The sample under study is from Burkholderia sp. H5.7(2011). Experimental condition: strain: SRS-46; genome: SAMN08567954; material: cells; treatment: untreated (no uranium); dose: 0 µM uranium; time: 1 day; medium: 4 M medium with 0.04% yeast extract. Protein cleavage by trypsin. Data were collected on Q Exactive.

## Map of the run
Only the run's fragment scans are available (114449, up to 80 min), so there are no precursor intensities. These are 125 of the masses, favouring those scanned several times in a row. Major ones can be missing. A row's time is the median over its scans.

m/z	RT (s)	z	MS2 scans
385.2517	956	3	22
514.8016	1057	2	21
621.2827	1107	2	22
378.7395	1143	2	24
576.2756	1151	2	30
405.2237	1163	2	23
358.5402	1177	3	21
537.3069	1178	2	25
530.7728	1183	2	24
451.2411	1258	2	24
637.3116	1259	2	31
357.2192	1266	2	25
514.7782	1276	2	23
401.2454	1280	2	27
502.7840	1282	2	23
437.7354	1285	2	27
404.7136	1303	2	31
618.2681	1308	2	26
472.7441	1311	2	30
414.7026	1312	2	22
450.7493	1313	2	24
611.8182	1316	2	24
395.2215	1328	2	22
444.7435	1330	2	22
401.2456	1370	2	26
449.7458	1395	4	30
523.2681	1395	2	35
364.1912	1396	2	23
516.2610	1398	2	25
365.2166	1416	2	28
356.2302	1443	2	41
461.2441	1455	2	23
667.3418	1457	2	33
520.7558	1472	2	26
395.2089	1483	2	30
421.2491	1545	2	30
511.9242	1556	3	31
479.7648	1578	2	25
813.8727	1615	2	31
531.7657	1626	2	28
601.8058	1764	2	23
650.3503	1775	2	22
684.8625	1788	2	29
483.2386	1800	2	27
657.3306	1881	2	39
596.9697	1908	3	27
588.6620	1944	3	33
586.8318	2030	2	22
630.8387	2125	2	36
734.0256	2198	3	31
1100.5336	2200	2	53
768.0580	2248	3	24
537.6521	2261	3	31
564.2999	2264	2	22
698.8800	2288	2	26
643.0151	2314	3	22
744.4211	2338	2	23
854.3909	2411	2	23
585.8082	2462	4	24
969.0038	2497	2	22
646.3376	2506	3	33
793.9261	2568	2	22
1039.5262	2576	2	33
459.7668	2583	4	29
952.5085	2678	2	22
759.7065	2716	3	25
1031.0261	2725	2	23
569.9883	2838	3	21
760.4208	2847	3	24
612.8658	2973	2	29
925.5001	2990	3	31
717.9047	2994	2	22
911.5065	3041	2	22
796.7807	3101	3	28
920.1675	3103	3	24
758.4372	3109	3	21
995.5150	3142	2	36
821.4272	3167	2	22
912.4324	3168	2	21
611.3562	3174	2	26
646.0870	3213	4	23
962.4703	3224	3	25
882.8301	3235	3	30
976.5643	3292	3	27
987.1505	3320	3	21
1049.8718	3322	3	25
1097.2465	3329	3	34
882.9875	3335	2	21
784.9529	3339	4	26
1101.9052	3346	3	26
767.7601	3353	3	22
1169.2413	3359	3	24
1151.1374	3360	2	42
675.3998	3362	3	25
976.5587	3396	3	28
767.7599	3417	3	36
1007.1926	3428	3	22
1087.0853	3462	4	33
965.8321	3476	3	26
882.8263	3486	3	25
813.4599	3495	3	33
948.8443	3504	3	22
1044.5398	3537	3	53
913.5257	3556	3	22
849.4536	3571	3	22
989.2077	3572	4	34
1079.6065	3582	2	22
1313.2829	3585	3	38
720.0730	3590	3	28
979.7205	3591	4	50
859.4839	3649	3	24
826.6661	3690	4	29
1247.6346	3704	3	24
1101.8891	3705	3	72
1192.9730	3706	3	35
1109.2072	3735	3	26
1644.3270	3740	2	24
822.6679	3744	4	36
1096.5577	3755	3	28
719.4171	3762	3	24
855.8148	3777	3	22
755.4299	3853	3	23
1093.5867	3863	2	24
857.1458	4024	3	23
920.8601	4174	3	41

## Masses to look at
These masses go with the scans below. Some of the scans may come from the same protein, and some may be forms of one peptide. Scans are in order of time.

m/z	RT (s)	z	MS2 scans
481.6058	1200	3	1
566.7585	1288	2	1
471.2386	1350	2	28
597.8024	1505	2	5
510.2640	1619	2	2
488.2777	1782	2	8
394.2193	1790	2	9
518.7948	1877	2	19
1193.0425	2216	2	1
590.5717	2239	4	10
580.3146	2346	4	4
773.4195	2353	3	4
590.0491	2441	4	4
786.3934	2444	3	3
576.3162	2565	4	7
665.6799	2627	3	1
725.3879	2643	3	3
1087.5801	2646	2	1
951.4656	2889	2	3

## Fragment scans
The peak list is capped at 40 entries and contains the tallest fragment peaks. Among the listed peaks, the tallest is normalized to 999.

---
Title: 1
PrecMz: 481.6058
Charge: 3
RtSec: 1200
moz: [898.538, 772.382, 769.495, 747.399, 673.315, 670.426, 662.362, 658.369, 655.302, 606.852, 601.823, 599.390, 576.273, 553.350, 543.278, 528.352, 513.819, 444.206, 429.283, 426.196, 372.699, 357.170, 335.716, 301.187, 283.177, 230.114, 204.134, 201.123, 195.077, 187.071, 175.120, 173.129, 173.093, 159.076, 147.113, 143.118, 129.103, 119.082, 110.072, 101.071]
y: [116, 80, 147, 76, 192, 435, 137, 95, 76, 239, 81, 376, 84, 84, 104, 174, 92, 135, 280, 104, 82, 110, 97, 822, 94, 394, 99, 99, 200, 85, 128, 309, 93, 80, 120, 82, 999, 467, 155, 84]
Peptide candidates: {"TQADKEVAAVKPGK at M+1": "99%"}
Fragment ions: 129.103: y1-H2O, 301.187: y3, 670.426: y7, 230.114: b2, 599.390: y6, 429.283: y4, 606.852: y12^2, 673.315: b6, 528.352: y5, 769.495: y8, 662.362: y13-NH3^2, 444.206: internal ADKE, 147.113: y1, 898.538: y9, 204.134: y2, 335.716: y7^2, 283.177: y3-H2O, 513.819: y10^2, 187.071: internal AD, 101.071: immonium Q, 772.382: b7, 159.076: internal AD-CO, 655.302: b6-H2O

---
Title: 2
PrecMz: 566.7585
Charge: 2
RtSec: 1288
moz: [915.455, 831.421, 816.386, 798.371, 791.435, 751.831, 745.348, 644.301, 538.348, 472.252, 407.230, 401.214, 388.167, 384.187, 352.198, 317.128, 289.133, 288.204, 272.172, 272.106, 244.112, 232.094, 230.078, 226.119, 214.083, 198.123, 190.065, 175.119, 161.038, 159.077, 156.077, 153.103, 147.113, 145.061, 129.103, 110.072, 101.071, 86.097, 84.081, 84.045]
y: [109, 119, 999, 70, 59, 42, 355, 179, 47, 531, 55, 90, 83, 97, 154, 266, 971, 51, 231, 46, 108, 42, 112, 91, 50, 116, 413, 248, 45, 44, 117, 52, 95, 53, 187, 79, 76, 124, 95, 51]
Peptide candidates: unassigned

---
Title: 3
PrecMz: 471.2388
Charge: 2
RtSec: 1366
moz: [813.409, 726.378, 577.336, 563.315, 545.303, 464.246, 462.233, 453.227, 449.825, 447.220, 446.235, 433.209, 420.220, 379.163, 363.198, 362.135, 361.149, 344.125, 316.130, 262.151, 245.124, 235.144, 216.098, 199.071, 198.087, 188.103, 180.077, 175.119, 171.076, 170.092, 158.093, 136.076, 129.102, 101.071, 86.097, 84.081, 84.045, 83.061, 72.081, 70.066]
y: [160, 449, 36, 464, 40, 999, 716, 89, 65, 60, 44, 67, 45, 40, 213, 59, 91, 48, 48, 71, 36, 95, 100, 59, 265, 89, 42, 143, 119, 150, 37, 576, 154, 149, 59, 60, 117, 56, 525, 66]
Peptide candidates: unknown

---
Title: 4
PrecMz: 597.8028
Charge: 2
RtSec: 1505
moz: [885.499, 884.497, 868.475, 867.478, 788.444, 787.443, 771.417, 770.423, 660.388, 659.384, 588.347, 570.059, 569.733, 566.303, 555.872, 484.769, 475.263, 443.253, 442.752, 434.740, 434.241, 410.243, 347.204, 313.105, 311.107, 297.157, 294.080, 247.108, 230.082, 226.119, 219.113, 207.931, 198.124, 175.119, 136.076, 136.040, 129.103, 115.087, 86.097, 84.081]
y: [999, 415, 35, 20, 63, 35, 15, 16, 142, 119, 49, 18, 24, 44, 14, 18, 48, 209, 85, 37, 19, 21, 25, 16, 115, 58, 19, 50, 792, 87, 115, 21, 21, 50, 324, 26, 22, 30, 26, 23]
Peptide candidates: {"YM[Oxidation]PQAIQATR": "99%"}
Fragment ions: 884.497: y8, 136.076: immonium Y, 659.384: y6, 311.107: b2, 442.752: y8^2, 297.157: internal PQA, 175.119: y1, 247.108: b2-CH4SO, 588.347: y5, 475.263: y4, 787.443: y7, 86.097: immonium L/I, 347.204: y3, 410.243: internal PQAI, 434.241: y8-NH3^2, 770.423: y7-NH3

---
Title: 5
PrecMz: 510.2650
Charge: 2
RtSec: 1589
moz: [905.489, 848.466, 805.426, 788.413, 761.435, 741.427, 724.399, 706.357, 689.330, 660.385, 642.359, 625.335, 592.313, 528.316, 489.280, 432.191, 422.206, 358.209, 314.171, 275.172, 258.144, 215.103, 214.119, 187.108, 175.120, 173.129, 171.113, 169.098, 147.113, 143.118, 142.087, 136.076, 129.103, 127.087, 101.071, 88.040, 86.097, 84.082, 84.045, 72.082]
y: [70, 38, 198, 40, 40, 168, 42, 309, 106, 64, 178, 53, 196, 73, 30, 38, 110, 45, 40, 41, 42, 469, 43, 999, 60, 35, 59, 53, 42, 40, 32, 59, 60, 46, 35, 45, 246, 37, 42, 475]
Peptide candidates: {"DVVNGLM[Oxidation]QK": "99%"}
Fragment ions: 187.108: a2, 72.082: immonium V, 215.103: b2, 706.357: y6, 86.097: immonium L/I, 805.426: y7, 592.313: y5, 642.359: y6-CH4SO, 741.427: y7-CH4SO, 422.206: y3, 689.330: y6-NH3, 528.316: y5-CH4SO, 129.103: y1-H2O, 171.113: internal GL, 88.040: a1, 358.209: y3-CH4SO, 214.119: internal VN, 84.045: immonium Q-NH3, 258.144: y2-NH3, 147.113: y1, 275.172: y2, 143.118: internal GL-CO, 314.171: b3, 432.191: internal NGLM[Oxidation], 84.082: immonium K-NH3, 101.071: immonium Q

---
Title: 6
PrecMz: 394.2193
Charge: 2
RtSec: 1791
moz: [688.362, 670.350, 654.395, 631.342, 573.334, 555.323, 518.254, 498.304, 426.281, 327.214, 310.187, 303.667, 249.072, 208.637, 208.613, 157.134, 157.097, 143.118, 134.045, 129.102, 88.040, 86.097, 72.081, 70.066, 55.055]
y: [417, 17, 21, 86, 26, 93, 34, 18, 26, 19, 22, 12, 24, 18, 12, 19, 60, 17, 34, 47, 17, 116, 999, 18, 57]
Peptide candidates: {"VGLRIDD": "95%"}
Fragment ions: 72.081: immonium V, 688.362: y6, 86.097: immonium L/I, 631.342: y5, 157.097: b2, 129.102: a2, 518.254: y4, 134.045: y1, 426.281: b4, 249.072: y2, 654.395: b6, 327.214: internal GLR, 498.304: internal LRID, 670.350: y6-H2O, 88.040: immonium D

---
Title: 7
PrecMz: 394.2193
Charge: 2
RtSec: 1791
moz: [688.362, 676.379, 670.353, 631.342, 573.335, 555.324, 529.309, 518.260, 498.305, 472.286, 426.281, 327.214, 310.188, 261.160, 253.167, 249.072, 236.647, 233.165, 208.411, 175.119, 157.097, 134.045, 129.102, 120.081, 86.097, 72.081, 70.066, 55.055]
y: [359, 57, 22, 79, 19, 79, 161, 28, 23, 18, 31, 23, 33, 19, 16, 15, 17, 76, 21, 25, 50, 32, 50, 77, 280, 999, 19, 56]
Same precursor as scan 6 and at about the same time. Recurring here: that scan's b2, b4, y1, y2, y4, y5 and y6.
Peptide candidates: {"VGLRIDD": "95%"}
Fragment ions: 72.081: immonium V, 688.362: y6, 86.097: immonium L/I, 631.342: y5, 157.097: b2, 129.102: a2, 134.045: y1, 426.281: b4, 518.260: y4, 327.214: internal GLR, 498.305: internal LRID, 670.353: y6-H2O, 249.072: y2

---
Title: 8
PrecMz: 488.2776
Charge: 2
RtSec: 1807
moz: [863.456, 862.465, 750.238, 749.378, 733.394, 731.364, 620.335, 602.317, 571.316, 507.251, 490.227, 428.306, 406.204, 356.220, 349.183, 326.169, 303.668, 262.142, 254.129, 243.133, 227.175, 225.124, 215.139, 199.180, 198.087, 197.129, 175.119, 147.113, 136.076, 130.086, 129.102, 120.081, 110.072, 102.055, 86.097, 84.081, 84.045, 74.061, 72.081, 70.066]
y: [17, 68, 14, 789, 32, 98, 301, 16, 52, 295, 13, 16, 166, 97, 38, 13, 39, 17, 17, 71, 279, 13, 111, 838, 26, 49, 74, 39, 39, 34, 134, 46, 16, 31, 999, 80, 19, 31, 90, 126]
Peptide candidates: {"LIELTGSSR": "99%"}
Fragment ions: 86.097: immonium L/I, 199.180: a2, 749.378: y7, 620.335: y6, 507.251: y5, 227.175: b2, 406.204: y4, 215.139: internal LT, 731.364: y7-H2O, 356.220: b3, 175.119: y1, 243.133: internal IE, 862.465: y8, 197.129: internal LT-H2O, 349.183: y3, 74.061: immonium T, 102.055: immonium E, 84.045: immonium E-H2O, 254.129: y5^2, 225.124: internal IE-H2O, 490.227: y5-NH3

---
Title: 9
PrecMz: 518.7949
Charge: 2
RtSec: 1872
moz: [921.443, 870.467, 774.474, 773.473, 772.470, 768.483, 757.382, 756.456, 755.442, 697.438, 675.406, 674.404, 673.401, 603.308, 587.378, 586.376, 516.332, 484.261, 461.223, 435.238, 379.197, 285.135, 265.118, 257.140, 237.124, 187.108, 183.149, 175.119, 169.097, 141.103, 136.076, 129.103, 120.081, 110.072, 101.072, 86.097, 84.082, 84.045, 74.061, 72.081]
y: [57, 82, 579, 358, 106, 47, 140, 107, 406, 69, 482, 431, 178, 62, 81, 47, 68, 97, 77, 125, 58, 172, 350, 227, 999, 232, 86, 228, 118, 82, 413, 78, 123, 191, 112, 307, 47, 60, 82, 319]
Peptide candidates: unknown

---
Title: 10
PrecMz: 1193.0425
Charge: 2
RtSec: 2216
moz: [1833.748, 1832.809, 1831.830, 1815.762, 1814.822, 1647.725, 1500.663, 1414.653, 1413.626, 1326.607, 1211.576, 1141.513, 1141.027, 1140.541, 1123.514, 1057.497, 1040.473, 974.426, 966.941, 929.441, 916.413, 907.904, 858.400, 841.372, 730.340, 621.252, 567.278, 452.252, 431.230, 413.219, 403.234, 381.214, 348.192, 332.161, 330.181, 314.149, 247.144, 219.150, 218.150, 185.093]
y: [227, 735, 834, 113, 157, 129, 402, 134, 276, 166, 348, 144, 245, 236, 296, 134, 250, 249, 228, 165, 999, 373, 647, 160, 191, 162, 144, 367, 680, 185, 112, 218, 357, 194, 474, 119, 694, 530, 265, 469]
Peptide candidates: {"VFSTQAFNNDAMQAQYDAYAK at M+2": "90%"}
Fragment ions: 247.144: b2, 858.400: y7, 219.150: a2, 452.252: y4, 218.150: y2, 1040.473: y9-NH3, 381.214: y3, 730.340: y6, 929.441: y8, 841.372: y7-NH3, 567.278: y5, 1057.497: y9

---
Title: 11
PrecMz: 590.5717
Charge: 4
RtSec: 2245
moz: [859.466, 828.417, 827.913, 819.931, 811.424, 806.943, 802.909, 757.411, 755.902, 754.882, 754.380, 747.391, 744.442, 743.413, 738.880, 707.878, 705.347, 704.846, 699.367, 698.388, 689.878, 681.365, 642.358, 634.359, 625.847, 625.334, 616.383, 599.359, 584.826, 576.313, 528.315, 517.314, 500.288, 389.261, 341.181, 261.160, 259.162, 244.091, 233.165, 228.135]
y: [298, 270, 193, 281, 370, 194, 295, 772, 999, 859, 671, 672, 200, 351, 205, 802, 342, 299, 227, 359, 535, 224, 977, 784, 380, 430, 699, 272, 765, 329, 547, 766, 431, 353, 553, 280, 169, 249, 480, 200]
Peptide candidates: {"KFIQVQDQVGRDVVNGLM[Carbamidomethyl]QK": "40%", "anything else": "60%"}
Fragment ions: 707.878: b12^2, 757.411: b13^2, 517.314: b4, 616.383: b5, 747.391: y6, 500.288: b4-NH3, 389.261: b3, 576.313: y4, 859.466: b7, 599.359: b5-NH3, 699.367: b12-NH3^2, 744.442: b6, 806.943: b14^2, 259.162: b4^2

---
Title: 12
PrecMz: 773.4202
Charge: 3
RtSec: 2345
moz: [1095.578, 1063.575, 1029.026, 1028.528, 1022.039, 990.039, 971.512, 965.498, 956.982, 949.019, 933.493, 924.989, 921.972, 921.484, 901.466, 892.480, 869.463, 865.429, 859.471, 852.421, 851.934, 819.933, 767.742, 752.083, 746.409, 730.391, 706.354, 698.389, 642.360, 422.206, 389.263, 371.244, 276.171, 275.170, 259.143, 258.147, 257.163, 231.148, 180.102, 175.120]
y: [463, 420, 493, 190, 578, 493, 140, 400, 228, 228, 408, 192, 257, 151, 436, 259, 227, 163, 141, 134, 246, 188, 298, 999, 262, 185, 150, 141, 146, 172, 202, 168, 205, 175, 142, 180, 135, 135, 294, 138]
Compared with scan 5, the neutral mass is about 1298.72 Da heavier. Recurring here: that scan's y2, y3 and y6.
Peptide candidates: {"KFIQVQDQVGRDVVNGLM[Oxidation]QK": "99%"}
Fragment ions: 752.083: p-CH4SO^3, 1022.039: y18^2, 990.039: y18-CH4SO^2, 1095.578: y19^2, 901.466: y16^2, 1063.575: y19-CH4SO^2, 933.493: y17-CH4SO^2, 965.498: y17^2, 767.742: p-NH3^3, 892.480: b16^2, 851.934: y15^2, 949.019: b17^2, 956.982: y17-NH3^2, 869.463: y16-CH4SO^2, 276.171: b2, 819.933: y15-CH4SO^2, 730.391: y13^2, 258.147: y2-NH3, 275.170: y2, 422.206: y3, 371.244: b3-H2O, 706.354: y6, 642.360: y6-CH4SO, 259.143: b2-NH3, 859.471: b7, 698.389: y13-CH4SO^2, 257.163: y2-H2O

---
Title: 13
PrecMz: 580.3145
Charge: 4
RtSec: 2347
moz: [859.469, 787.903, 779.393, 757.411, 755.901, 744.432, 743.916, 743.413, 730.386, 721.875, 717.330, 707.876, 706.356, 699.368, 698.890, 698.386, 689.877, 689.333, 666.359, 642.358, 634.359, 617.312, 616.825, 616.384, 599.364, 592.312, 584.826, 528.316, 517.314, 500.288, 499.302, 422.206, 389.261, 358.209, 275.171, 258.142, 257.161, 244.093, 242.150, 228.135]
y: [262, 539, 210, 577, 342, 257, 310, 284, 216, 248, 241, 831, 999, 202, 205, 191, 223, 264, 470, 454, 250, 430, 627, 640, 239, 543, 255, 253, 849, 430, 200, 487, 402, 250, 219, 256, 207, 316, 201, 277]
Same neutral mass as scan 12, in a different charge state and at about the same time. Recurring here: that scan's b7, y2, y3, y6 and y13^2.
Peptide candidates: {"KFIQVQDQVGRDVVNGLM[Oxidation]QK": "99%"}
Fragment ions: 706.356: y6, 517.314: b4, 707.876: b12^2, 616.384: b5, 616.825: y11^2, 757.411: b13^2, 592.312: y5, 787.903: y14^2, 422.206: y3, 666.359: y12^2, 642.358: y6-CH4SO, 500.288: b4-NH3, 755.901: y14-CH4SO^2, 244.093: internal QD, 228.135: internal QV, 689.333: y6-NH3, 859.469: b7, 258.142: y2-NH3, 584.826: y11-CH4SO^2, 528.316: y5-CH4SO, 358.209: y3-CH4SO, 634.359: y12-CH4SO^2, 721.875: y13-NH3^2, 275.171: y2, 730.386: y13^2, 779.393: y14-NH3^2, 257.161: y2-H2O, 698.890: y13-CH4SO^2 isotope, 699.368: b12-NH3^2, 242.150: internal IQ, 499.302: b4-H2O, 698.386: y13-CH4SO^2

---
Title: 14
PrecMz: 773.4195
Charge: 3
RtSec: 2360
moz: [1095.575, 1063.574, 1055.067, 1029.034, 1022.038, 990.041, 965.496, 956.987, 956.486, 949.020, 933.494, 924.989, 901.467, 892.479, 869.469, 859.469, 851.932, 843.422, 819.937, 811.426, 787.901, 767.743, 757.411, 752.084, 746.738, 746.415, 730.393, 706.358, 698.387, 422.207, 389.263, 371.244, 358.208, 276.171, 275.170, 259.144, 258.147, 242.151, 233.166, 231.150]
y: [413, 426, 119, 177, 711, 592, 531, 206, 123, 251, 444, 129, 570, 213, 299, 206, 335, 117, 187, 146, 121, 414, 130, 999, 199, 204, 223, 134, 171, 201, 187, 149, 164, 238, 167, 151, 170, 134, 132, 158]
Same precursor as scan 12 and at about the same time. Recurring here: that scan's y3, y6, y13^2, y15^2, y16^2, y17^2, y18^2 and y19^2.
Peptide candidates: {"KFIQVQDQVGRDVVNGLM[Oxidation]QK": "99%"}
Fragment ions: 752.084: p-CH4SO^3, 1022.038: y18^2, 990.041: y18-CH4SO^2, 901.467: y16^2, 965.496: y17^2, 933.494: y17-CH4SO^2, 1063.574: y19-CH4SO^2, 767.743: p-NH3^3, 1095.575: y19^2, 851.932: y15^2, 869.469: y16-CH4SO^2, 949.020: b17^2, 276.171: b2, 730.393: y13^2, 892.479: b16^2, 956.987: y17-NH3^2, 859.469: b7, 422.207: y3, 819.937: y15-CH4SO^2, 698.387: y13-CH4SO^2, 258.147: y2-NH3, 275.170: y2, 358.208: y3-CH4SO, 259.144: b2-NH3, 371.244: b3-H2O, 242.151: internal IQ, 706.358: y6, 757.411: b13^2, 956.486: y17-H2O^2, 787.901: y14^2, 843.422: y15-NH3^2

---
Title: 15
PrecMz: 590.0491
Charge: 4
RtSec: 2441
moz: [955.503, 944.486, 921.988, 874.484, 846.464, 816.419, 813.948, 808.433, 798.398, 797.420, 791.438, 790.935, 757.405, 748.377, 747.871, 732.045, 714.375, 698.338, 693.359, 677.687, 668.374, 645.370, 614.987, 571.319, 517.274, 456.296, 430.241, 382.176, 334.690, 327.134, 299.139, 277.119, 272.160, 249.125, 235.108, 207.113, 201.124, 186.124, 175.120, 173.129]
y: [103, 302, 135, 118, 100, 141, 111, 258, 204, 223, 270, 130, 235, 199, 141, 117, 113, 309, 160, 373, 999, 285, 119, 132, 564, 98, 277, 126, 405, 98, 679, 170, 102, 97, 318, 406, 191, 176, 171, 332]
Peptide candidates: {"YYSTSEIKDLTTFYKSPTGR": "99%"}
Fragment ions: 299.139: a2, 517.274: y5, 207.113: y4-NH3^2, 677.687: y18^3, 645.370: y6, 430.241: y4, 808.433: y7, 757.405: y13^2, 175.120: y1, 693.359: y12^2, 921.988: y16^2, 732.045: y19^3, 813.948: y14^2, 955.503: y8, 327.134: b2, 249.125: internal TF

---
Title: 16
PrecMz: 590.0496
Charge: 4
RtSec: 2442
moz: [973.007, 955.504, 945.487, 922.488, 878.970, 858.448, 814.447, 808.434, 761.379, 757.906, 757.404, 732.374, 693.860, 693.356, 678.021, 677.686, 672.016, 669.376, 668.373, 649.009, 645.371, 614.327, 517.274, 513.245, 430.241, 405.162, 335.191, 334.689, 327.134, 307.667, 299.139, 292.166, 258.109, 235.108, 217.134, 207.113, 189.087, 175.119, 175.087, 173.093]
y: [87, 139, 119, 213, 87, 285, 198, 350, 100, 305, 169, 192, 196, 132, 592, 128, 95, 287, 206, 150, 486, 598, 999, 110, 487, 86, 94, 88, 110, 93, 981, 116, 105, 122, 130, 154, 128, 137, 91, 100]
Same precursor as scan 15 and at about the same time. Recurring here: scan 15's y4, y5, y6, y7, y8, y12^2, y13^2 and y18^3.
Peptide candidates: {"YYSTSEIKDLTTFYKSPTGR": "90%"}
Fragment ions: 517.274: y5, 299.139: a2, 430.241: y4, 645.371: y6, 808.434: y7, 757.906: y13^2 isotope, 693.860: y12^2 isotope, 757.404: y13^2, 207.113: y4-NH3^2, 955.504: y8, 175.119: y1, 693.356: y12^2, 677.686: y18^3, 189.087: internal ST, 292.166: internal YK, 327.134: b2, 405.162: internal STSE

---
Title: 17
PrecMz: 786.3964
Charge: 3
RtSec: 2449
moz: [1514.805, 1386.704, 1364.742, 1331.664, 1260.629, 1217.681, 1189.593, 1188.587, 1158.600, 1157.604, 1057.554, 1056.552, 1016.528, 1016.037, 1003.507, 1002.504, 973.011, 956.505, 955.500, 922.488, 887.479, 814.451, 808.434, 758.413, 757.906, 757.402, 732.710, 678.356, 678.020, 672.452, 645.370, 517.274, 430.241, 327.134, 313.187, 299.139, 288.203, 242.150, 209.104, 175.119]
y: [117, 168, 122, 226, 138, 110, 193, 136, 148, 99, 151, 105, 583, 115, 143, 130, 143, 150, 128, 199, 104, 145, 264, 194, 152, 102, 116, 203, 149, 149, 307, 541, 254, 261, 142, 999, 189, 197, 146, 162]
The same neutral mass as scan 15, in a different charge state and at about the same time. The peaks in common include that scan's b2, y1, y4, y5, y6, y7, y8 and y13^2.
Peptide candidates: {"YYSTSEIKDLTTFYKSPTGR": "99%"}
Fragment ions: 299.139: a2, 517.274: y5, 645.370: y6, 808.434: y7, 327.134: b2, 430.241: y4, 758.413: y13^2 2nd isotope, 175.119: y1, 757.906: y13^2 isotope, 956.505: y8 isotope, 313.187: internal KSP, 955.500: y8, 1016.037: y18^2, 1056.552: y9, 757.402: y13^2, 1157.604: y10

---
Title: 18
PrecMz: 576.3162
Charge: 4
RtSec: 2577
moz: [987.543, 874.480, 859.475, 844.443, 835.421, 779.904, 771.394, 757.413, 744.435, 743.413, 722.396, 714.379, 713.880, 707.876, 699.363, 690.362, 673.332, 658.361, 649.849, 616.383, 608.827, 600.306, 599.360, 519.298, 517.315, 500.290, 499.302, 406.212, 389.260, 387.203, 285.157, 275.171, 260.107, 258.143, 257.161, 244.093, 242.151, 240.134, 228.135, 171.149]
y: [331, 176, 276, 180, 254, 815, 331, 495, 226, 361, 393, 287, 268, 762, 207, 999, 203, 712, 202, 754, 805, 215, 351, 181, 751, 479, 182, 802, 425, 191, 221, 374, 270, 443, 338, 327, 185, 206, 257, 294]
Relative to scan 13, the neutral mass is about 15.99 Da lighter. Shared peaks include scan 13's b4, b5, b7, b12^2, b13^2 and y2. Moved by the same mass, divided by the ion's charge: that scan's y3 to 406.212, y6 to 690.362, y11^2 to 608.827, y12^2 to 658.361, y13^2 to 722.396.
Peptide candidates: {"KFIQVQDQVGRDVVNGLMQK": "99%"}
Fragment ions: 690.362: y6, 779.904: y14^2, 608.827: y11^2, 406.212: y3, 707.876: b12^2, 616.383: b5, 517.315: b4, 658.361: y12^2, 757.413: b13^2, 500.290: b4-NH3, 258.143: y2-NH3, 389.260: b3, 722.396: y13^2, 275.171: y2, 599.360: b5-NH3, 257.161: y2-H2O, 987.543: b8, 771.394: y14-NH3^2, 244.093: internal QD, 714.379: y13-NH3^2 isotope, 859.475: b7, 260.107: internal MQ, 713.880: y13-NH3^2, 228.135: internal QV, 835.421: y15-NH3^2, 744.435: b6, 285.157: internal QVG, 600.306: y11-NH3^2, 699.363: b12-NH3^2, 673.332: y6-NH3, 649.849: y12-NH3^2, 242.151: internal IQ, 499.302: b4-H2O, 519.298: y4

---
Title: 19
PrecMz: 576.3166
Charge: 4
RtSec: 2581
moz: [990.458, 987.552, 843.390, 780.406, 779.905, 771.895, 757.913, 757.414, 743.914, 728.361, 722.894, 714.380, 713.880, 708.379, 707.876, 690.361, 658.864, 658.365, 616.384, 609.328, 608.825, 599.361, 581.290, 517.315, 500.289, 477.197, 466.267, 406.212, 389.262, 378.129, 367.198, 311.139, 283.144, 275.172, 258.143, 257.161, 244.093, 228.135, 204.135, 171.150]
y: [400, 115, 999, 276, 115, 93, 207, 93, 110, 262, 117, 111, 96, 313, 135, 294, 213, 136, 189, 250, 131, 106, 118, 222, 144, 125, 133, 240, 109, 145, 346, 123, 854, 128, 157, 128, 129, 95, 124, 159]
Same precursor as scan 18 and at about the same time. Recurring here: that scan's b12^2, b13^2, y2, y3, y6, y11^2, y12^2 and y14^2.
Peptide candidates: {"KFIQVQDQVGRDVVNGLMQK": "99%"}
Fragment ions: 690.361: y6, 406.212: y3, 517.315: b4, 658.864: y12^2 isotope, 616.384: b5, 258.143: y2-NH3, 500.289: b4-NH3, 658.365: y12^2, 707.876: b12^2, 608.825: y11^2, 257.161: y2-H2O, 275.172: y2, 779.905: y14^2, 714.380: y13-NH3^2 isotope, 599.361: b5-NH3, 713.880: y13-NH3^2, 757.414: b13^2
Likely co-fragmented peptide: YFDFDVYGK (2+, m/z 577.27): 204.135: y2, 311.139: b2, 367.198: y3, 466.267: y4, 581.290: y5, 728.361: y6, 843.390: y7, 990.458: y8

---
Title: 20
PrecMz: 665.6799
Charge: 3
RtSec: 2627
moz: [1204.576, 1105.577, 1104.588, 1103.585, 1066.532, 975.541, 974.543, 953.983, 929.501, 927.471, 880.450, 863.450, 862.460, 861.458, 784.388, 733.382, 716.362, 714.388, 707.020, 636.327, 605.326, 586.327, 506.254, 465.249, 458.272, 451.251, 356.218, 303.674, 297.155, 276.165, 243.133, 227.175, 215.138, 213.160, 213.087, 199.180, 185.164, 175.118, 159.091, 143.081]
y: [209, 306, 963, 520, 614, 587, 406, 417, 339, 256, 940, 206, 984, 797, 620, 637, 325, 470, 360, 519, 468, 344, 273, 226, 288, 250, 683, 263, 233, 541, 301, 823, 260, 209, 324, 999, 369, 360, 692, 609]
Peptide candidates: {"AAATLHNLHWFQVTETR": "99%"}
Fragment ions: 880.450: y7, 159.091: immonium W, 733.382: y6, 784.388: y12^2, 1066.532: y8, 143.081: b2, 276.165: y2, 605.326: y5, 953.983: y16-NH3^2, 175.118: y1, 929.501: b9, 716.362: y6-NH3, 506.254: y4, 297.155: b4-H2O, 465.249: b9^2
Likely co-fragmented peptide: ILEIFQQSPVR (2+, m/z 665.38): 227.175: b2, 356.218: b3, 458.272: y4, 586.327: y5, 714.388: y6, 861.458: y7, 974.543: y8, 1103.585: y9

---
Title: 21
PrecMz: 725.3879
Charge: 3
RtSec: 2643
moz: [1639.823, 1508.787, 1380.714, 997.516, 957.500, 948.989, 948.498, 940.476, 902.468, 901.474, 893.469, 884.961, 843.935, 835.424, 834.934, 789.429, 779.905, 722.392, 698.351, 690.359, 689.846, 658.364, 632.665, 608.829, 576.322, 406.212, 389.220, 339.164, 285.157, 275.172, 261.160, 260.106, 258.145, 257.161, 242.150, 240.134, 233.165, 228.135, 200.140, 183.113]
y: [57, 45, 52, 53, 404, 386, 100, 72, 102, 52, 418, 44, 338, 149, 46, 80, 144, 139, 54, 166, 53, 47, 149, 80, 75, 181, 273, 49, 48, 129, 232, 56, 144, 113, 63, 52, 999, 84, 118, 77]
Against scan 18, this peptide measures about 128.09 Da lighter. Recurring here: scan 18's y2, y3, y6, y11^2, y12^2, y13^2 and y14^2. Shifted by that mass: scan 18's b3 to 261.160 (b2 here), b4 to 389.220 (b3 here).
Peptide candidates: {"FIQVQDQVGRDVVNGLMQK": "99%"}
Fragment ions: 233.165: a2, 893.469: y16^2, 957.500: y17^2, 948.989: y17-NH3^2, 843.935: y15^2, 389.220: b3, 261.160: b2, 406.212: y3, 690.359: y6, 835.424: y15-NH3^2, 258.145: y2-NH3, 779.905: y14^2, 722.392: y13^2, 275.172: y2, 200.140: internal QV-CO, 257.161: y2-H2O, 948.498: y17-H2O^2, 228.135: internal QV, 789.429: y7, 608.829: y11^2, 576.322: y5, 242.150: internal IQ, 260.106: internal MQ, 997.516: b9-H2O, 285.157: internal QVG, 658.364: y12^2, 834.934: y15-H2O^2

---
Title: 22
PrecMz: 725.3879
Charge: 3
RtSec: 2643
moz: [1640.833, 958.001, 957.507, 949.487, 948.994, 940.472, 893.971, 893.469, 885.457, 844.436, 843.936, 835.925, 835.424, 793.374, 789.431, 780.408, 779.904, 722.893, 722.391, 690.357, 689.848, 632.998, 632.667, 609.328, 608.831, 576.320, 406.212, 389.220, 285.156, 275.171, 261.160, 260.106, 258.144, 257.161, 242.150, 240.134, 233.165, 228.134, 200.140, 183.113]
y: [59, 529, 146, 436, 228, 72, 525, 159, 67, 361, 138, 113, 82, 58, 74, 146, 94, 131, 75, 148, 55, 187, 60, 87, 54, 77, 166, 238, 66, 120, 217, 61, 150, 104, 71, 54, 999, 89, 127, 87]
The same precursor as scan 21 and at about the same time. The peaks in common include that scan's y6, y7, y11^2, y13^2, y14^2, y15^2, y16^2 and y17^2.
Peptide candidates: {"FIQVQDQVGRDVVNGLMQK": "99%"}
Fragment ions: 233.165: a2, 389.220: b3, 948.994: y17-NH3^2, 261.160: b2, 406.212: y3, 893.469: y16^2, 258.144: y2-NH3, 690.357: y6, 957.507: y17^2, 780.408: y14^2 isotope, 843.936: y15^2, 722.893: y13^2 isotope, 200.140: internal QV-CO, 275.171: y2, 835.925: y15-NH3^2 isotope, 257.161: y2-H2O, 779.904: y14^2, 228.134: internal QV, 835.424: y15-NH3^2, 576.320: y5, 722.391: y13^2, 789.431: y7, 242.150: internal IQ, 285.156: internal QVG, 260.106: internal MQ, 608.831: y11^2

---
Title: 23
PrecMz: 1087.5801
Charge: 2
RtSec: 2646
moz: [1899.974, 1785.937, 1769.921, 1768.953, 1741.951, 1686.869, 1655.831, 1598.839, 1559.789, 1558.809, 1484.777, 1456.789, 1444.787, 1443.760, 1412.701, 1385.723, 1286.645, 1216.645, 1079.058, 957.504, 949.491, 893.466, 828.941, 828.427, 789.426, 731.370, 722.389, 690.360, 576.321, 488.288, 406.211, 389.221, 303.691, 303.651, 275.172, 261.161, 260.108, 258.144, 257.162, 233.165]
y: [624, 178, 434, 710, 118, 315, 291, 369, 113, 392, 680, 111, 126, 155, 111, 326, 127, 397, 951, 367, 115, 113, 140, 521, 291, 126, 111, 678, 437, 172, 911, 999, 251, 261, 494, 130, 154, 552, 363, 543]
The same neutral mass as scan 21, in a different charge state and at about the same time. Recurring here: that scan's y2, y3, y5, y6, y7, y13^2, y16^2 and y17^2.
Peptide candidates: {"FIQVQDQVGRDVVNGLMQK": "99%"}
Fragment ions: 389.221: b3, 1079.058: p-NH3^2, 406.211: y3, 1768.953: b16, 1484.777: b13, 690.360: y6, 1899.974: b17, 258.144: y2-NH3, 233.165: a2, 828.427: b15^2, 275.172: y2, 576.321: y5, 1216.645: y11, 1558.809: y14, 1598.839: b14, 957.504: y17^2, 257.162: y2-H2O, 1385.723: b12, 1686.869: y15, 1655.831: b15, 789.426: y7, 1785.937: y16, 488.288: b4, 1443.760: y13, 260.108: internal MQ, 261.161: b2, 1286.645: b11, 731.370: b6, 893.466: y16^2, 1456.789: a13, 722.389: y13^2

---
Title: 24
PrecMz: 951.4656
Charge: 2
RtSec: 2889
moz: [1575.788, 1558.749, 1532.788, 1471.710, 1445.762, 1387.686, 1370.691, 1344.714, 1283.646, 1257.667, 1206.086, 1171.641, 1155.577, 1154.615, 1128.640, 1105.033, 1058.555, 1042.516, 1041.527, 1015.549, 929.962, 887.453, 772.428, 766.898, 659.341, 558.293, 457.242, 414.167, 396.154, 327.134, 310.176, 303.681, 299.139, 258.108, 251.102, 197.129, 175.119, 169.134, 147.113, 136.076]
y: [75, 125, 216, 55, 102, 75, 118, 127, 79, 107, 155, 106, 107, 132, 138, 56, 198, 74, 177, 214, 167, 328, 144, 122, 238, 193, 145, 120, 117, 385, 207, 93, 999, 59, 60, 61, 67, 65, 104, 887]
Peptide candidates: unassigned

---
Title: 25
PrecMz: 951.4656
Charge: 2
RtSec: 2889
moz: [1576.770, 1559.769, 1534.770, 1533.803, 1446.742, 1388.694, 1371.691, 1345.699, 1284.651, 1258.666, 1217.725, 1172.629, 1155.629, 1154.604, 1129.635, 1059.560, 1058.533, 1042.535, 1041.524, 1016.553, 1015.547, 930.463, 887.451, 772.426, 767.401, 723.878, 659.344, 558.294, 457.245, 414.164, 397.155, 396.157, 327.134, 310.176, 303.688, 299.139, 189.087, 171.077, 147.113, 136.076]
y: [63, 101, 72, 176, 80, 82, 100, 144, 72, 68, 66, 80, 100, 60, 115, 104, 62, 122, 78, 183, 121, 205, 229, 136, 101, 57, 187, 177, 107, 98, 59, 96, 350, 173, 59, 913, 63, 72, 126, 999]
Peptide candidates: {"YYSTSEIK[Carbamyl]DLTTFYK": "70%", "anything else": "30%"}
Fragment ions: 136.076: immonium Y, 299.139: a2, 327.134: b2, 887.451: y7, 659.344: y5, 558.294: y4, 310.176: y2, 772.426: y6, 147.113: y1, 457.245: y3, 414.164: b3, 396.157: b3-H2O, 1041.524: y8-NH3, 171.077: internal ST-H2O, 189.087: internal ST, 1154.604: y9-NH3

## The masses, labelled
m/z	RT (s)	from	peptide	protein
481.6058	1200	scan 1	TQADKEVAAVKPGK at M+1	DUF2059 domain-containing protein (A0A105WKY5)
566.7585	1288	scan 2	unassigned	-
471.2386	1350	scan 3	unassigned	-
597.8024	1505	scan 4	YM[Oxidation]PQAIQATR	DUF2059 domain-containing protein (A0A105WKY5)
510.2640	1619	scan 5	DVVNGLM[Oxidation]QK	DUF2059 domain-containing protein (A0A105WKY5)
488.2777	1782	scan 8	LIELTGSSR	Dodecin domain-containing protein (A0A104RUN7)
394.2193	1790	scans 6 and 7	VGLRIDD	Dodecin domain-containing protein (A0A104RUN7)
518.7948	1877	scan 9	unassigned	-
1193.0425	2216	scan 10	VFSTQAFNNDAMQAQYDAYAK at M+2	-
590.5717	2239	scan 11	KFIQVQDQVGRDVVNGLM[Carbamidomethyl]QK (only a guess)	DUF2059 domain-containing protein (A0A105WKY5), if the peptide is right
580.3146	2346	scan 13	KFIQVQDQVGRDVVNGLM[Oxidation]QK	DUF2059 domain-containing protein (A0A105WKY5)
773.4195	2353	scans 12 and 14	KFIQVQDQVGRDVVNGLM[Oxidation]QK	DUF2059 domain-containing protein (A0A105WKY5)
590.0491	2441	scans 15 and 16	YYSTSEIKDLTTFYKSPTGR	DUF2059 domain-containing protein (A0A105WKY5)
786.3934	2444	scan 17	YYSTSEIKDLTTFYKSPTGR	DUF2059 domain-containing protein (A0A105WKY5)
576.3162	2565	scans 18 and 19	KFIQVQDQVGRDVVNGLMQK	DUF2059 domain-containing protein (A0A105WKY5)
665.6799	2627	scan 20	AAATLHNLHWFQVTETR	Dodecin domain-containing protein (A0A104RUN7)
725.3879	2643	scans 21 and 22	FIQVQDQVGRDVVNGLMQK	DUF2059 domain-containing protein (A0A105WKY5)
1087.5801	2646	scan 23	FIQVQDQVGRDVVNGLMQK	DUF2059 domain-containing protein (A0A105WKY5)
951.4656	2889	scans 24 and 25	YYSTSEIK[Carbamyl]DLTTFYK (uncertain)	DUF2059 domain-containing protein (A0A105WKY5), if the peptide is right

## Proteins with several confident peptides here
- Scans 1, 4, 5, 12, 13, 14, 15, 16, 17, 18, 19, 21, 22 and 23: 6 peptides of DUF2059 domain-containing protein (C5615_20735, A0A105WKY5, Burkholderia cepacia). These scans cover residues 136-199 of its 199 residues. Scans 11 and 25 may belong here too.
- Scans 6, 7, 8 and 20: 3 peptides of Dodecin domain-containing protein (BGV66_22550, A0A104RUN7, Burkholderia ubonensis). These scans cover residues 8-16, 30-46 and 63-69 of its 69 residues.